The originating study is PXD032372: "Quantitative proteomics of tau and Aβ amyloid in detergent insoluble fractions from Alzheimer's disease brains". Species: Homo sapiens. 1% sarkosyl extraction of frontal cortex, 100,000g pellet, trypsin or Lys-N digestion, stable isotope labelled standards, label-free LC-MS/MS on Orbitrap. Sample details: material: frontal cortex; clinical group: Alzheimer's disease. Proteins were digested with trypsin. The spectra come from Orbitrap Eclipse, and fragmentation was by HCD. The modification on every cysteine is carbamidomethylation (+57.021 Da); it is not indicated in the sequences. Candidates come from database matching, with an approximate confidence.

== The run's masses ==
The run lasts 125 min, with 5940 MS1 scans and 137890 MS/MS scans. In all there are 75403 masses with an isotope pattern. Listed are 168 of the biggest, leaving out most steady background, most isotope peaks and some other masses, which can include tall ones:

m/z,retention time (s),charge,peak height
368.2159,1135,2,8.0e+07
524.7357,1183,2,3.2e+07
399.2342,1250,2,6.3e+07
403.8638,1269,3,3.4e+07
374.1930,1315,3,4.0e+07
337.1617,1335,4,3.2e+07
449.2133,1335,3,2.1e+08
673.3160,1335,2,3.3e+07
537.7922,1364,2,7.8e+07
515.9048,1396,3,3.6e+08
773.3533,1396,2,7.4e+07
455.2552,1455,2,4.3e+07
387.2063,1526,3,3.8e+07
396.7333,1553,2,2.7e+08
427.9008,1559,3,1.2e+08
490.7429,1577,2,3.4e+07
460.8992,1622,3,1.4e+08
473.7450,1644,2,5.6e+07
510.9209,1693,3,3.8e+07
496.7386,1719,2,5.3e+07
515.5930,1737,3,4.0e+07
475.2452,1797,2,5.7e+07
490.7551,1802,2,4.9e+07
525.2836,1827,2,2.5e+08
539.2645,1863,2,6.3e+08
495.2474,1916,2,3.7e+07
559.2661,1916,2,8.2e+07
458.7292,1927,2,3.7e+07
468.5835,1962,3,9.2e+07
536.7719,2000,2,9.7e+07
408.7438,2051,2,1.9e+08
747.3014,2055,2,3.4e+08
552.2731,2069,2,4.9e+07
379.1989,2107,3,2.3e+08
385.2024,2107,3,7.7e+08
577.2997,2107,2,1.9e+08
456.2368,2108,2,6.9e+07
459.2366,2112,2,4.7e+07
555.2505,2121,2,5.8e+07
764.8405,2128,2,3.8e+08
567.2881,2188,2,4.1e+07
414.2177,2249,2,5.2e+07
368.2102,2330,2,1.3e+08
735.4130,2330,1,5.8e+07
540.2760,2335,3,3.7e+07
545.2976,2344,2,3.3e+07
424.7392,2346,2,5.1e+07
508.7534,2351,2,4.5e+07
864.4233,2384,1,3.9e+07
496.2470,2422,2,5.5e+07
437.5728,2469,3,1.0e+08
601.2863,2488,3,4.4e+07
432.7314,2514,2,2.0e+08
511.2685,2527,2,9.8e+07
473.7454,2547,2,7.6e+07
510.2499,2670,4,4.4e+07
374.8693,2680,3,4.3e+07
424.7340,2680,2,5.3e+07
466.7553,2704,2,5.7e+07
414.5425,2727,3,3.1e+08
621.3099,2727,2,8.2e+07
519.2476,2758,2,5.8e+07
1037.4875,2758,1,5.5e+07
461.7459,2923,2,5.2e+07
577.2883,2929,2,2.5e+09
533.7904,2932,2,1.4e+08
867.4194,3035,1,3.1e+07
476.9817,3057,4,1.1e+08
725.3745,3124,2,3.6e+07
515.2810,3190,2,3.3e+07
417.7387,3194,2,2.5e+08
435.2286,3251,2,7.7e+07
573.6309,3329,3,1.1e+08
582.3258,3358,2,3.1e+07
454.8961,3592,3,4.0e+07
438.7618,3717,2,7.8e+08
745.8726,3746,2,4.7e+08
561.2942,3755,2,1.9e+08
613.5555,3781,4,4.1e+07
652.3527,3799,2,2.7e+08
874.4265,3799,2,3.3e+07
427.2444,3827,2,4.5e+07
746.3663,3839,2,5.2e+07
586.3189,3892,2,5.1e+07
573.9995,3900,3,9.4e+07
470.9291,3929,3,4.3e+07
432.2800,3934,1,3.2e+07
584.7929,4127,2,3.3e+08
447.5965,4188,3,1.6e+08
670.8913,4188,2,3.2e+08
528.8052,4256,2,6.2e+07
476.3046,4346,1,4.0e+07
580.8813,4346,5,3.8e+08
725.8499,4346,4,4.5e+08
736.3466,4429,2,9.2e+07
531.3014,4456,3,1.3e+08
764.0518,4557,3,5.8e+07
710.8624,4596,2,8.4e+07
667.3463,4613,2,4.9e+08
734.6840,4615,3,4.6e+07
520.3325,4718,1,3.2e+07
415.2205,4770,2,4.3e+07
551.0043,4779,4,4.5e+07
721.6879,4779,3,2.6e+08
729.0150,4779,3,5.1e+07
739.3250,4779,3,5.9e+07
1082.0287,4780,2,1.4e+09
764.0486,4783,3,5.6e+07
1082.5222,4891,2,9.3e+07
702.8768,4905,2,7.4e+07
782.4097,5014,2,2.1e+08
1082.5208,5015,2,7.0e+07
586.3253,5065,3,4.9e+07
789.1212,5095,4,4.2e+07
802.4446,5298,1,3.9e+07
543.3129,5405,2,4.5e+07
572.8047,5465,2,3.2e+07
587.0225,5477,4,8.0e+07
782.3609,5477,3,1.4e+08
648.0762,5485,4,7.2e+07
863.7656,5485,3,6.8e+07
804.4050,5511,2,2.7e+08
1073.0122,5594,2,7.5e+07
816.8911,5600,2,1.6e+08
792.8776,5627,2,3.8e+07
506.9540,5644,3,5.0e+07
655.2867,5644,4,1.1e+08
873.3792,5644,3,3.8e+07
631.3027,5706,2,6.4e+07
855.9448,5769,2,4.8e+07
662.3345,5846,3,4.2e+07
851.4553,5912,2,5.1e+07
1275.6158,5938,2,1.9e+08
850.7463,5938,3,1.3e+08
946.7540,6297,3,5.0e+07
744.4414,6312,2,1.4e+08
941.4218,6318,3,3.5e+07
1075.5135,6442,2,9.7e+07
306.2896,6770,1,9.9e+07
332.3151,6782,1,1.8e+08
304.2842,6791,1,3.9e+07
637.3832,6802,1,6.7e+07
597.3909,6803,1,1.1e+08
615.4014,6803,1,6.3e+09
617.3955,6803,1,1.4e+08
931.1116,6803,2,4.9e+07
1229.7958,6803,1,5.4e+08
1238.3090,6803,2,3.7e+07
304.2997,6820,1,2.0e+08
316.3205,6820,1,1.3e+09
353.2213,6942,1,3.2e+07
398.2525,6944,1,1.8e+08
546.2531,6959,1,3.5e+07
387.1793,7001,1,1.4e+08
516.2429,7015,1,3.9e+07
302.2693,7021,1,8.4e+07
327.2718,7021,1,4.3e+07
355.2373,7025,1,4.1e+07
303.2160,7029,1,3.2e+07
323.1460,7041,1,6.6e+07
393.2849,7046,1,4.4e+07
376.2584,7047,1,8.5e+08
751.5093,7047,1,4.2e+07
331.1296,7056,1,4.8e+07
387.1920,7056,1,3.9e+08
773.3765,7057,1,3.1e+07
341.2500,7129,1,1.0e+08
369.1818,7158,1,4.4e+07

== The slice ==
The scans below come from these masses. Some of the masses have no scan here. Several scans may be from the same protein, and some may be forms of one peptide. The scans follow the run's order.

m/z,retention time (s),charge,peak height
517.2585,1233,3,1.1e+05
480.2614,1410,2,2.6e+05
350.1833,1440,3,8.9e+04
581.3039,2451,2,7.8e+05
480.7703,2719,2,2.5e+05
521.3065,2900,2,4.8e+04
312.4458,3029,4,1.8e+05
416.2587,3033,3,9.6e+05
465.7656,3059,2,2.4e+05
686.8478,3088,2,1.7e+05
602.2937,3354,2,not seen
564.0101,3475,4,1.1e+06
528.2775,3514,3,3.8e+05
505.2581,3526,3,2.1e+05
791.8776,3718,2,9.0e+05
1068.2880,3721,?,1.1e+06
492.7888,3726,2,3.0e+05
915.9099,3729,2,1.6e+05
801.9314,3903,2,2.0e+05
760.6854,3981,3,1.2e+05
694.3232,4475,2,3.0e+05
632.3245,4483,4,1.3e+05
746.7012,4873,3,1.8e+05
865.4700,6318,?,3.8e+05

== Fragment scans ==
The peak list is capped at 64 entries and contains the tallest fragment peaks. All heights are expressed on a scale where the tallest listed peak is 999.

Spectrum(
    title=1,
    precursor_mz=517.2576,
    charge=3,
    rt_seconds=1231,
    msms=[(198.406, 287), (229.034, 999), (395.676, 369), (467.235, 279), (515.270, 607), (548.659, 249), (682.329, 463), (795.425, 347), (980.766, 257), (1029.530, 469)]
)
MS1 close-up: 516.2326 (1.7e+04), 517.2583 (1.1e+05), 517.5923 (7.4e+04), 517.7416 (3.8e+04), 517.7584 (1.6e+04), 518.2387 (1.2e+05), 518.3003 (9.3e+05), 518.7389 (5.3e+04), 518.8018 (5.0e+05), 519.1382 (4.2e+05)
Ion assignments: 682.329 -> y5 | 795.425 -> y6 +L | 1029.530 -> y8 +PH | 515.270 -> y8++
Rank 1: TQQYPHLHQQNR
Match probability: 90%
Also possible: nothing close

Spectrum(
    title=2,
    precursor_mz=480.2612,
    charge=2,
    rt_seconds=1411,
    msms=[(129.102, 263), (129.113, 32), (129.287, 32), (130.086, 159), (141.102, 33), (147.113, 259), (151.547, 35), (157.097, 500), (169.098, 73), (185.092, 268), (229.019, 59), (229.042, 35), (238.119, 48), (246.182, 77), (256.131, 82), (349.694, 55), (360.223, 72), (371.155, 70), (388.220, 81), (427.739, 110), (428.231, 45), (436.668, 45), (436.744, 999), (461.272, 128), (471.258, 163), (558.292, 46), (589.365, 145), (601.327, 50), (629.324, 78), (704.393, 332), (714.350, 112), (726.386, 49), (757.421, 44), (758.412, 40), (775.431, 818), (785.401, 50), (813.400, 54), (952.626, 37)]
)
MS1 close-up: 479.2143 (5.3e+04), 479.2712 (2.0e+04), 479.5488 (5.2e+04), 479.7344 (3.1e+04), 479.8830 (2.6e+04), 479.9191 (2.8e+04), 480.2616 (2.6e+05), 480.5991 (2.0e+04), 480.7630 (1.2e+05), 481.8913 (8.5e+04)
Ion assignments: none made
Rank 1: no peptide assigned

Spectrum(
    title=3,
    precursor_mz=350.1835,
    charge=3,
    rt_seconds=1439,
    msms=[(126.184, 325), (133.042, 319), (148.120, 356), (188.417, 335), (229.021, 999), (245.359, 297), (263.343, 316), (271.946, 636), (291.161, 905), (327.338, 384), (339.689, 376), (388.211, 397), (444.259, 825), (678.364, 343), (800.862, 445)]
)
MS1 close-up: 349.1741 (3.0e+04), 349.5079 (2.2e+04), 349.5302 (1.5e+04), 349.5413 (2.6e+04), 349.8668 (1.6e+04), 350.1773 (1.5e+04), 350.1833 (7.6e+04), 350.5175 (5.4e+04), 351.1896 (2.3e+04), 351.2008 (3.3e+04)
Ion assignments: 444.259 -> y4 | 291.161 -> y5++ +H | 678.364 -> y6 +P | 339.689 -> y6++ | 388.211 -> y7++ +P | 133.042 -> imm. C(cam)
Rank 1: LCPPHPTAR
Match probability: 99%
Also possible: nothing close

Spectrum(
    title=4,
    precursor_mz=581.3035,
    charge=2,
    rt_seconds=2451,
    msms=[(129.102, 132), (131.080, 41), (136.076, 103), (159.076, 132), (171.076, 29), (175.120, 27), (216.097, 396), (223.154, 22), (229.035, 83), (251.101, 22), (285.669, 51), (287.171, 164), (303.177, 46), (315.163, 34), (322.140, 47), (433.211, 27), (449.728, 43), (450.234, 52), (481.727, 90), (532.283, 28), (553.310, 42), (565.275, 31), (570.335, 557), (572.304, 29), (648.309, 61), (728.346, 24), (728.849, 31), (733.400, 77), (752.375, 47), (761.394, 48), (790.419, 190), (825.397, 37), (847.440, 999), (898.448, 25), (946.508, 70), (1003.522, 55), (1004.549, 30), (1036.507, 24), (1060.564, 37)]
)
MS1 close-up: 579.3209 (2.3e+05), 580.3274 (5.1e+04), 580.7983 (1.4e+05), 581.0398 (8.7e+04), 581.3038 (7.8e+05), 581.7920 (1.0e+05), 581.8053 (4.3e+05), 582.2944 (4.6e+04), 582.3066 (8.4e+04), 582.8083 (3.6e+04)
Ion assignments: 175.120 -> y1 +R | 303.177 -> y3 +GA | 570.335 -> y6 +PAV | 285.669 -> y6++ | 733.400 -> y7 +Y | 790.419 -> y8 +G | 847.440 -> y9 +G | 946.508 -> y10 +V | 1003.522 -> y11 +G | 1060.564 -> y12 +G | 159.076 -> b2 +TG | 216.097 -> b3 +G | 315.163 -> b4 +V | 553.310 -> y6-NH3 | 898.448 -> b11-H2O | 131.080 -> a2 | 287.171 -> a4 | 572.304 -> precursor-H2O++ | 136.076 -> imm. Y
Rank 1: TGGVGGYPAVGAR
Match probability: 99%
Also possible: nothing close

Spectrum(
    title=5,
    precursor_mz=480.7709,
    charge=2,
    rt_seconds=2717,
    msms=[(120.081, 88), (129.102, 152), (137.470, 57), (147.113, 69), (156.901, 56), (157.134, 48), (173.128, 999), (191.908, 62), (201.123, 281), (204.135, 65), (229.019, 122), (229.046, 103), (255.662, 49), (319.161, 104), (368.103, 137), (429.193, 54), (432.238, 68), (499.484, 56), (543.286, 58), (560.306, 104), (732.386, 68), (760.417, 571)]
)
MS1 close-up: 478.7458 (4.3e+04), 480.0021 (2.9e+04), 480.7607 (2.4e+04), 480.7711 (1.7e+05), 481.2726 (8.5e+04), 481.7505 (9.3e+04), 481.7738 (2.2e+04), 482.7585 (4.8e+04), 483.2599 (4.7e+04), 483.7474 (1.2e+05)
Ion assignments: 147.113 -> y1 +K | 204.135 -> y2 +G | 319.161 -> y3 +D | 432.238 -> y4 +I | 560.306 -> y5 +Q | 760.417 -> y7 +SL | 201.123 -> b2 +TV | 129.102 -> y1-H2O | 543.286 -> y5-NH3 | 173.128 -> a2
Rank 1: TVSLQIDGK
Match probability: 99%
Also possible: nothing close

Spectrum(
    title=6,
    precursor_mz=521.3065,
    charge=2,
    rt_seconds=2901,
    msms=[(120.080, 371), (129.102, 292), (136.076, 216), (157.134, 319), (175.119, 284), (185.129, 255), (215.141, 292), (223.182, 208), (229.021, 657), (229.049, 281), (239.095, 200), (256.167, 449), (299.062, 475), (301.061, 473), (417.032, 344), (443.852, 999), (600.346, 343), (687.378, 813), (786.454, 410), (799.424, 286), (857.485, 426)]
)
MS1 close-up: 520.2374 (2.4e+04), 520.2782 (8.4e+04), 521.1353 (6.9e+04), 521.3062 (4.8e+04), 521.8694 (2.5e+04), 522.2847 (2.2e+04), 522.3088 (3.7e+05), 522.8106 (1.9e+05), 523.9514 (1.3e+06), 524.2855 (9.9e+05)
Ion assignments: 175.119 -> y1 +R | 600.346 -> y6 | 687.378 -> y7 +S | 786.454 -> y8 +V | 857.485 -> y9 +A | 185.129 -> b2 +AL | 256.167 -> b3 +A | 157.134 -> a2
Rank 1: ALAVSGGTLPR
Match probability: 99%
Also possible: nothing close

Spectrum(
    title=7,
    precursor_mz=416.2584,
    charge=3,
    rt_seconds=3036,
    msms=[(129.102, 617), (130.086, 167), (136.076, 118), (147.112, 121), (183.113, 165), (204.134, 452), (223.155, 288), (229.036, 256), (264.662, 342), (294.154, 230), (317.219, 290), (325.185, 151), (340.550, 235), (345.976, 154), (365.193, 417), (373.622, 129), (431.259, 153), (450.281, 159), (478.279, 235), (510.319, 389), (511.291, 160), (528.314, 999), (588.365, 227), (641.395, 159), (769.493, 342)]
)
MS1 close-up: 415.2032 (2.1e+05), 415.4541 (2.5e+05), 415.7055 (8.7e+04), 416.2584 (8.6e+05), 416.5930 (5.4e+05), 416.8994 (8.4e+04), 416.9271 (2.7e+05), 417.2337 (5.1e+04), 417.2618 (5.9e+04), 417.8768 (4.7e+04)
Ion assignments: 147.112 -> y1 +K | 204.134 -> y2 +G | 317.219 -> y3 +L | 431.259 -> y4 +N | 528.314 -> y5 +P | 264.662 -> y5++ | 641.395 -> y6 +L | 769.493 -> y7 +K | 510.319 -> y9++ +HI | 340.550 -> y9+++ | 588.365 -> y11++ +GV | 365.193 -> b4 | 478.279 -> b5 +I | 129.102 -> y1-H2O | 130.086 -> y1-NH3 | 511.291 -> y5-NH3 | 450.281 -> a5 | 294.154 -> internal-GVH | 325.185 -> internal-LPN
Rank 1: AGVHIKLPNLGK
Match probability: 99%
Also possible: nothing close

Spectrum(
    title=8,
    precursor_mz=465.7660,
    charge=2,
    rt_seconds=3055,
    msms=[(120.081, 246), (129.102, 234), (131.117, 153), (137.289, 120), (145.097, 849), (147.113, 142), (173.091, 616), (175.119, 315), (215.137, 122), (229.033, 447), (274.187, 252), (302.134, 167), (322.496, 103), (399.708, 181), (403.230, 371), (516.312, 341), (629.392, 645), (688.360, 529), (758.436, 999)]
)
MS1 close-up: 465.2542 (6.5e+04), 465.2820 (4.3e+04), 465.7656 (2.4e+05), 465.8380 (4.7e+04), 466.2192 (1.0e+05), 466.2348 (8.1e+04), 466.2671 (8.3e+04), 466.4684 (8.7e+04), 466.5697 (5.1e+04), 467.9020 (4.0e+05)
Ion assignments: 175.119 -> y1 +R | 274.187 -> y2 +V | 403.230 -> y3 +E | 516.312 -> y4 +L | 629.392 -> y5 +L | 758.436 -> y6 +E | 173.091 -> b2 +TA | 302.134 -> b3 +E | 145.097 -> a2
Rank 1: TAELLEVR
Match probability: 99%
Also possible: nothing close

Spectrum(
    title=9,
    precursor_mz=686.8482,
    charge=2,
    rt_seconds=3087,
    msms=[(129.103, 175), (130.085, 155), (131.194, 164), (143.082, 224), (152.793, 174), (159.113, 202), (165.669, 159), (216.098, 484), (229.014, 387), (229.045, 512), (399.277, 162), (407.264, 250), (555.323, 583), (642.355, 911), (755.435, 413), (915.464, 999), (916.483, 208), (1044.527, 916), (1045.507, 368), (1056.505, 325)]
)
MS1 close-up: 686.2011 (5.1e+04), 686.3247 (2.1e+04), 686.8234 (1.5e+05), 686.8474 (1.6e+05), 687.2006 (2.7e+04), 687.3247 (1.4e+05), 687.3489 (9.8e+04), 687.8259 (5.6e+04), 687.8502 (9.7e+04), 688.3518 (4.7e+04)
Ion assignments: 555.323 -> y5 | 642.355 -> y6 +S | 755.435 -> y7 +I | 915.464 -> y8 +C | 1044.527 -> y9 +E | 143.082 -> b2 +AA
Rank 1: AASVECISPVSPR
Match probability: 99%
Also possible: nothing close

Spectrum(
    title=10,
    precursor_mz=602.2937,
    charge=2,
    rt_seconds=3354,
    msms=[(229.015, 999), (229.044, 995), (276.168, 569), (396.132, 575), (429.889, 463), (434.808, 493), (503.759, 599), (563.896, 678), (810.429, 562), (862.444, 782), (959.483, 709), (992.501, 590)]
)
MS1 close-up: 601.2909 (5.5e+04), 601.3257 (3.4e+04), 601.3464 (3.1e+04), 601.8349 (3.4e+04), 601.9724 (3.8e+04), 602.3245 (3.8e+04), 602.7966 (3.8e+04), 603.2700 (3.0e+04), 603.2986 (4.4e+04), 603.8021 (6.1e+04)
Ion assignments: 276.168 -> y2 +TR | 862.444 -> y8 | 959.483 -> y9 +P
Rank 1: M(+15.99)PPPGGFLDTR
Match probability: 90%
Also possible: nothing close

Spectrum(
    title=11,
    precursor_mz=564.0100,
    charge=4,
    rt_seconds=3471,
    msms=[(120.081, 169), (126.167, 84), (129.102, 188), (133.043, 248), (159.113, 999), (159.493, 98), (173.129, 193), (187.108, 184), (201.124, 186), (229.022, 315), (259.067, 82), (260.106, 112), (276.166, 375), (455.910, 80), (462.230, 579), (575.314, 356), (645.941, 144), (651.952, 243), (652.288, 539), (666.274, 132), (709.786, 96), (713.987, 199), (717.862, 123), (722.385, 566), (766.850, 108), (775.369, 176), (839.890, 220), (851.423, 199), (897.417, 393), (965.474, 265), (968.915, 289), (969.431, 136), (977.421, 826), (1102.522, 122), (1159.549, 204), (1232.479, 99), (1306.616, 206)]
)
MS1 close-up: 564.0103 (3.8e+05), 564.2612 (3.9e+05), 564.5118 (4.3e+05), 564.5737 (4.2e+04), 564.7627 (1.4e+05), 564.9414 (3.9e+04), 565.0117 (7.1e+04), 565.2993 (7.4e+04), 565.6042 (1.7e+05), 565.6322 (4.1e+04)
Ion assignments: 276.166 -> y2 +TR | 462.230 -> y4 +GE | 575.314 -> y5 +I | 722.385 -> y6 +F | 851.423 -> y7 +E | 965.474 -> y8 +N | 1102.522 -> y9 +H | 1159.549 -> y10 +G | 1306.616 -> y11 +F | 717.862 -> y12++ +K | 775.369 -> y13++ +D | 839.890 -> y14++ +E | 897.417 -> y15++ +D | 977.421 -> y16++ +C | 651.952 -> y16+++ | 713.987 -> y18+++ +SV | 201.124 -> b2 +IS | 766.850 -> y13-NH3++ | 968.915 -> y16-NH3++ | 173.129 -> a2 | 159.113 -> internal-SV-CO | 187.108 -> internal-SV | 260.106 -> internal-VC | 120.081 -> imm. F | 133.043 -> imm. C(cam) | 652.288 -> y16+++ isotope
Rank 1: ISVCDEDKFGHNEFIGETR
Match probability: 99%
Also possible: nothing close

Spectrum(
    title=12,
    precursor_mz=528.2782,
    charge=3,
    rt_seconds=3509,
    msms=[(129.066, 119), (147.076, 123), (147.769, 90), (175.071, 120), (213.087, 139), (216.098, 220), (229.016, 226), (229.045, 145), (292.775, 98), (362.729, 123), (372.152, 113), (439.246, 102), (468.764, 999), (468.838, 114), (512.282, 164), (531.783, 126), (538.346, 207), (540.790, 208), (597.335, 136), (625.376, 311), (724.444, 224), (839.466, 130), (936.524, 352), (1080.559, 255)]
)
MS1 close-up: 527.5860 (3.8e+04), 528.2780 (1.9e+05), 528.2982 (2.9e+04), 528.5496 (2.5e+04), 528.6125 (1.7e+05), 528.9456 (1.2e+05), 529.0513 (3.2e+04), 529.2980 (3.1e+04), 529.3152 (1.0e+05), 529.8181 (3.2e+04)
Ion assignments: 538.346 -> y4 | 625.376 -> y5 +S | 724.444 -> y6 +V | 362.729 -> y6++ | 839.466 -> y7 +D | 936.524 -> y8 +P | 468.764 -> y8++ | 512.282 -> y9++ +S | 540.790 -> y10++ +G | 597.335 -> y11++ +L | 175.071 -> b2 +SS | 531.783 -> y10-H2O++ | 372.152 -> b4-H2O | 147.076 -> a2 | 213.087 -> internal-PD | 216.098 -> internal-SQ
Rank 1: SSSQLGSPDVSHLIR
Match probability: 99%
Also possible: nothing close

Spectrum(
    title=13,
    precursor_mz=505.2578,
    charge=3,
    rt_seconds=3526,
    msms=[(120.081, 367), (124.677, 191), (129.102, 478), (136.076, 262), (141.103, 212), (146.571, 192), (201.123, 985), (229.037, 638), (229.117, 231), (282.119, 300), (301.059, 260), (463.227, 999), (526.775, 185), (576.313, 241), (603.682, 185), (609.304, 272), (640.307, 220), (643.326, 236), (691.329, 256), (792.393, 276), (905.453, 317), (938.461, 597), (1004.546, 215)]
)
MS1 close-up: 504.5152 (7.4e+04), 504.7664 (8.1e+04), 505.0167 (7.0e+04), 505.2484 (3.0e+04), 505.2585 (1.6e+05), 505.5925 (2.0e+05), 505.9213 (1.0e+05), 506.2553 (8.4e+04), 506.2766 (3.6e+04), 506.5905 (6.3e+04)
Ion assignments: 463.227 -> y4 | 576.313 -> y5 +I | 691.329 -> y6 +D | 792.393 -> y7 +T | 905.453 -> y8 +L | 1004.546 -> y9 +V | 643.326 -> y12++ +SGH | 229.117 -> b2 +DL | 609.304 -> b6 | 938.461 -> b9 +LTD | 201.123 -> a2 | 282.119 -> internal-SGH
Rank 1: DLSGHVLTDISSNR
Match probability: 99%
Also possible: nothing close

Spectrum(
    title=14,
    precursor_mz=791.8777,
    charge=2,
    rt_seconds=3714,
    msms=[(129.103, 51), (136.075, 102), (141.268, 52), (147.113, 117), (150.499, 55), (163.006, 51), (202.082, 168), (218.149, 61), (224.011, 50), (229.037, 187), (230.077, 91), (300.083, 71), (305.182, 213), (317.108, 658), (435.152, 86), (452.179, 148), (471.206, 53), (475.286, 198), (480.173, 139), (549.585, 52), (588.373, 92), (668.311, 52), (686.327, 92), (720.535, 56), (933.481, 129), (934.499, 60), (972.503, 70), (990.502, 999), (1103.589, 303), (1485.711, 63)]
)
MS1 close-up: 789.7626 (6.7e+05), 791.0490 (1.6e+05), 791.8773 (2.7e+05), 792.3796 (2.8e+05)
Ion assignments: 147.113 -> y1 +K | 218.149 -> y2 +A | 305.182 -> y3 +S | 475.286 -> y5 +GI | 588.373 -> y6 +L | 933.481 -> y9 +GCQ | 990.502 -> y10 +G | 1103.589 -> y11 +I | 202.082 -> b2 +SN | 317.108 -> b3 +D | 480.173 -> b4 +Y | 129.103 -> y1-H2O | 300.083 -> b3-NH3 | 452.179 -> a4 | 230.077 -> internal-ND | 136.075 -> imm. Y
Rank 1: SNDYIGGCQLGISAK
Match probability: 99%
Also possible: nothing close

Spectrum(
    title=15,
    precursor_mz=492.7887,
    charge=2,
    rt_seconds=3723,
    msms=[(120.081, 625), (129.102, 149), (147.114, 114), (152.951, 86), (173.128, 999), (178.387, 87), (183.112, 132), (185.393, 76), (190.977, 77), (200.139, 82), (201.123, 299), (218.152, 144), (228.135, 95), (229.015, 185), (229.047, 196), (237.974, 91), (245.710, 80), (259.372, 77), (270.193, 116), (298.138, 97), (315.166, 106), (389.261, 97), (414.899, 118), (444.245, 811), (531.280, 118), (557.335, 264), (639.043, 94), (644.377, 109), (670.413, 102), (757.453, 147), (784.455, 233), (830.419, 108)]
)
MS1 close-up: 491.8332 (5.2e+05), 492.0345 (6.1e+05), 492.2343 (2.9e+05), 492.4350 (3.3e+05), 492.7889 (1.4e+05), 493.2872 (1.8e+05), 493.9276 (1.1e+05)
Ion assignments: 147.114 -> y1 +K | 218.152 -> y2 +A | 444.245 -> y4 +PE | 557.335 -> y5 +L | 670.413 -> y6 +L | 784.455 -> y7 +N | 201.123 -> b2 +SL | 315.166 -> b3 +N | 129.102 -> y1-H2O | 200.139 -> y2-H2O | 183.112 -> b2-H2O | 298.138 -> b3-NH3 | 173.128 -> a2 | 228.135 -> internal-LN
Rank 1: SLNLLPEAK
Match probability: 99%
Also possible: nothing close

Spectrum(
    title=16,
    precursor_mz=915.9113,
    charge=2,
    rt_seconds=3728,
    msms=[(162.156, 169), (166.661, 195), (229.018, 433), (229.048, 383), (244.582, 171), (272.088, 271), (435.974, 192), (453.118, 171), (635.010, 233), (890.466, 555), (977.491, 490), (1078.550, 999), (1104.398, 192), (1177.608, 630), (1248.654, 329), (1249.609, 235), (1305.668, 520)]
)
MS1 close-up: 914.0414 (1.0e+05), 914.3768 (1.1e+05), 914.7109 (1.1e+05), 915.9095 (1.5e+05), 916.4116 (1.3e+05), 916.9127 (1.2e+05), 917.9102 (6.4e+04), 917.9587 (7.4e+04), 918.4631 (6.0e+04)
Ion assignments: 890.466 -> y8 | 977.491 -> y9 +S | 1078.550 -> y10 +T | 1177.608 -> y11 +V | 1248.654 -> y12 +A | 1305.668 -> y13 +G
Rank 1: DCSYGAVTSPTSTLESR
Match probability: 90%
Also possible: nothing close

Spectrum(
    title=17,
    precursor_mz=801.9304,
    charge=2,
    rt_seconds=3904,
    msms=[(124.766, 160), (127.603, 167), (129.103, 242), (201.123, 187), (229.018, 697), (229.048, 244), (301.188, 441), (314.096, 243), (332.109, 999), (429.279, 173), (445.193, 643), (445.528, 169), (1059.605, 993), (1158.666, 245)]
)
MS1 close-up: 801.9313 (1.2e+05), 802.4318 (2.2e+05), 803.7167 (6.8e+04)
Ion assignments: 301.188 -> y3 +PGK | 429.279 -> y4 +K | 1059.605 -> y10 | 1158.666 -> y11 +V | 332.109 -> b3 +DTD | 445.193 -> b4 +L | 129.103 -> y1-H2O | 314.096 -> b3-H2O | 201.123 -> internal-VT
Rank 1: DTDLVTSSELLKPGK
Match probability: 90%
Also possible: nothing close

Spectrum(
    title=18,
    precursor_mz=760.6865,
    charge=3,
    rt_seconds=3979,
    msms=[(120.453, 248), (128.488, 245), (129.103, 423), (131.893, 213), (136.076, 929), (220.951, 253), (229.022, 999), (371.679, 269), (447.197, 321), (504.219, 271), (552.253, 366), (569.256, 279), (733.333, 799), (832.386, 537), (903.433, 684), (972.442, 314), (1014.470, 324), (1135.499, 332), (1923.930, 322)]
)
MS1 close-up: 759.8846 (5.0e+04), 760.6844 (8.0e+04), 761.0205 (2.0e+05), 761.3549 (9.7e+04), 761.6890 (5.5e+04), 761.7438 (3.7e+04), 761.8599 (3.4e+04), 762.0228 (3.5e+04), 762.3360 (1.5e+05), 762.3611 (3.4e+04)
Ion assignments: 447.197 -> y4 | 504.219 -> y5 +G | 733.333 -> y7 +TQ | 832.386 -> y8 +V | 903.433 -> y9 +A | 972.442 -> b8 | 1135.499 -> b9 +Y | 1014.470 -> b18++ | 569.256 -> b5-H2O | 136.076 -> imm. Y
Rank 1: EKEEAQQEYLEAVTQGHGAY
Match probability: 90%
Also possible: nothing close

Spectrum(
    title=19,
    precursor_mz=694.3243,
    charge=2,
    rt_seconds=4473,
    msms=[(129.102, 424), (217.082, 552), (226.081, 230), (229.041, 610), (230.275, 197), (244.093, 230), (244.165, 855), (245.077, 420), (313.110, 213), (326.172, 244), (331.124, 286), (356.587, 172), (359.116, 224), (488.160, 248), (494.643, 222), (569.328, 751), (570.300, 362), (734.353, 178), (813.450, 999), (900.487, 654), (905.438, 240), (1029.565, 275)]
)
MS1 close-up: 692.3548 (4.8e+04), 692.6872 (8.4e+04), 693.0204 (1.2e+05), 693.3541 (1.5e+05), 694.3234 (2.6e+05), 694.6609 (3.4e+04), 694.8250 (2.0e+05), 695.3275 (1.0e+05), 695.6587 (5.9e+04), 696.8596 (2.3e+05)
Ion assignments: 244.165 -> y2 +PK | 569.328 -> y5 +PDI | 813.450 -> y7 +PF | 900.487 -> y8 +S | 245.077 -> b2 +DE | 359.116 -> b3 +N | 488.160 -> b4 +E | 129.102 -> y1-H2O | 217.082 -> a2 | 331.124 -> a3 | 226.081 -> internal-EN-H2O | 244.093 -> internal-EN | 326.172 -> internal-PDI
Rank 1: DENESPFPDIPK
Match probability: 99%
Also possible: nothing close

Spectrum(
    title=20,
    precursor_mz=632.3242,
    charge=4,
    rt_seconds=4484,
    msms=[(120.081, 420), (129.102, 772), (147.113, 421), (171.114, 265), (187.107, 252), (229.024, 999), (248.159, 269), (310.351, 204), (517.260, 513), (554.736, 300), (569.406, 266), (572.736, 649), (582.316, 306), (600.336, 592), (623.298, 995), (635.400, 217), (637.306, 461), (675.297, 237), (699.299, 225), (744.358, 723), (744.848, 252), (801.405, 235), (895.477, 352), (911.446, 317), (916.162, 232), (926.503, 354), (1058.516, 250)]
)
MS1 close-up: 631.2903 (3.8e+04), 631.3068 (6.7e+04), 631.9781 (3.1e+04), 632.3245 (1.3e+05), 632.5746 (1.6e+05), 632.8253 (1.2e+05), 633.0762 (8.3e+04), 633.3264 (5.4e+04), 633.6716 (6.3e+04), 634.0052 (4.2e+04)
Ion assignments: 147.113 -> y1 +K | 248.159 -> y2 +T | 911.446 -> y8 | 1058.516 -> y9 +F | 637.306 -> y11++ +SQ | 744.358 -> y13++ +DV | 600.336 -> b6 | 926.503 -> b9 +PTQ | 129.102 -> y1-H2O | 120.081 -> imm. F
Rank 1: KLGDVSPTQIDVSQFGSFKEDTK
Match probability: 90%
Also possible: nothing close

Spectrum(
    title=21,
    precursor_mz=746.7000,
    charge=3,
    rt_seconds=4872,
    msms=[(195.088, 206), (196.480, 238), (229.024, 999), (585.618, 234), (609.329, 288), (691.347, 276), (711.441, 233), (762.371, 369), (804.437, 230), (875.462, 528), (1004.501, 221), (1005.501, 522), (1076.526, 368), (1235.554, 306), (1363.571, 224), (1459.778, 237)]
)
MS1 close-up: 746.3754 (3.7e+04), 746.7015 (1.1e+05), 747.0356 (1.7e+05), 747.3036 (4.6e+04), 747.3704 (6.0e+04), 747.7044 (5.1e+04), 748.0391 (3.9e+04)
Ion assignments: 762.371 -> y5 | 1004.501 -> y7 +EL | 1235.554 -> y9 +CA | 195.088 -> b2 +GH | 691.347 -> b8 | 804.437 -> b9 +L | 875.462 -> b10 +A
Rank 1: GHPLGATGLAQCAELCWQLR
Match probability: 90%
Also possible: nothing close

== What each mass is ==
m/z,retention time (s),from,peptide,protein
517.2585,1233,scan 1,TQQYPHLHQQNR,TANC2
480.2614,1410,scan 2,unlabelled,-
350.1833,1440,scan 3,LCPPHPTAR,ATAT1
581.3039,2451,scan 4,TGGVGGYPAVGAR,RPH3A
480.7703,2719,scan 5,TVSLQIDGK,DIRAS2
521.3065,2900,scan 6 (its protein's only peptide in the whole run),ALAVSGGTLPR,TAMALIN (rests on one peptide)
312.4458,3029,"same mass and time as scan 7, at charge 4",AGVHIKLPNLGK,CKB
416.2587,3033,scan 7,AGVHIKLPNLGK,CKB
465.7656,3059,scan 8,TAELLEVR,ZNF365
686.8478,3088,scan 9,AASVECISPVSPR,SHC3
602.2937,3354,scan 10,M(+15.99)PPPGGFLDTR,SHC3
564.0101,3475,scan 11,ISVCDEDKFGHNEFIGETR,RPH3A
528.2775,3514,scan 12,SSSQLGSPDVSHLIR,TANC2
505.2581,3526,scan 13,DLSGHVLTDISSNR,ZNF365
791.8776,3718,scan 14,SNDYIGGCQLGISAK,RPH3A
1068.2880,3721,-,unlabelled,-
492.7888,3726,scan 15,SLNLLPEAK,APBA2
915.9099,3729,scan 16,DCSYGAVTSPTSTLESR,TANC2
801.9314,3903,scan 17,DTDLVTSSELLKPGK,ZNF365
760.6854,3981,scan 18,EKEEAQQEYLEAVTQGHGAY,PARP4
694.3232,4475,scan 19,DENESPFPDIPK,PARP4
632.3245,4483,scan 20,KLGDVSPTQIDVSQFGSFKEDTK,MAP1B
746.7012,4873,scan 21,GHPLGATGLAQCAELCWQLR,SCP2
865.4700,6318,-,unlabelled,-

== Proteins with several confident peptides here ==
- Scans 1, 12 and 16: 3 peptides of Protein TANC2 (TANC2, Q9HCD6). These scans cover residues 161-177, 1738-1752 and 1855-1866 of its 1990 residues.
- Scans 4, 11 and 14: 3 peptides of Rabphilin-3A (RPH3A, Q9Y2J0). These scans cover residues 333-345, 480-498 and 647-661 of its 694 residues.
- Scans 8, 13 and 17: 3 peptides of Protein ZNF365 (ZNF365, Q70YC5). These scans cover residues 70-84, 191-198 and 303-316 of its 407 residues.
- Scans 9 and 10: 2 peptides of SHC-transforming protein 3 (SHC3, Q92529). These scans cover residues 349-359 and 472-484 of its 594 residues.
- Scans 18 and 19: 2 peptides of Protein mono-ADP-ribosyltransferase PARP4 (PARP4, Q9UKK3). These scans cover residues 685-704 and 1182-1193 of its 1724 residues.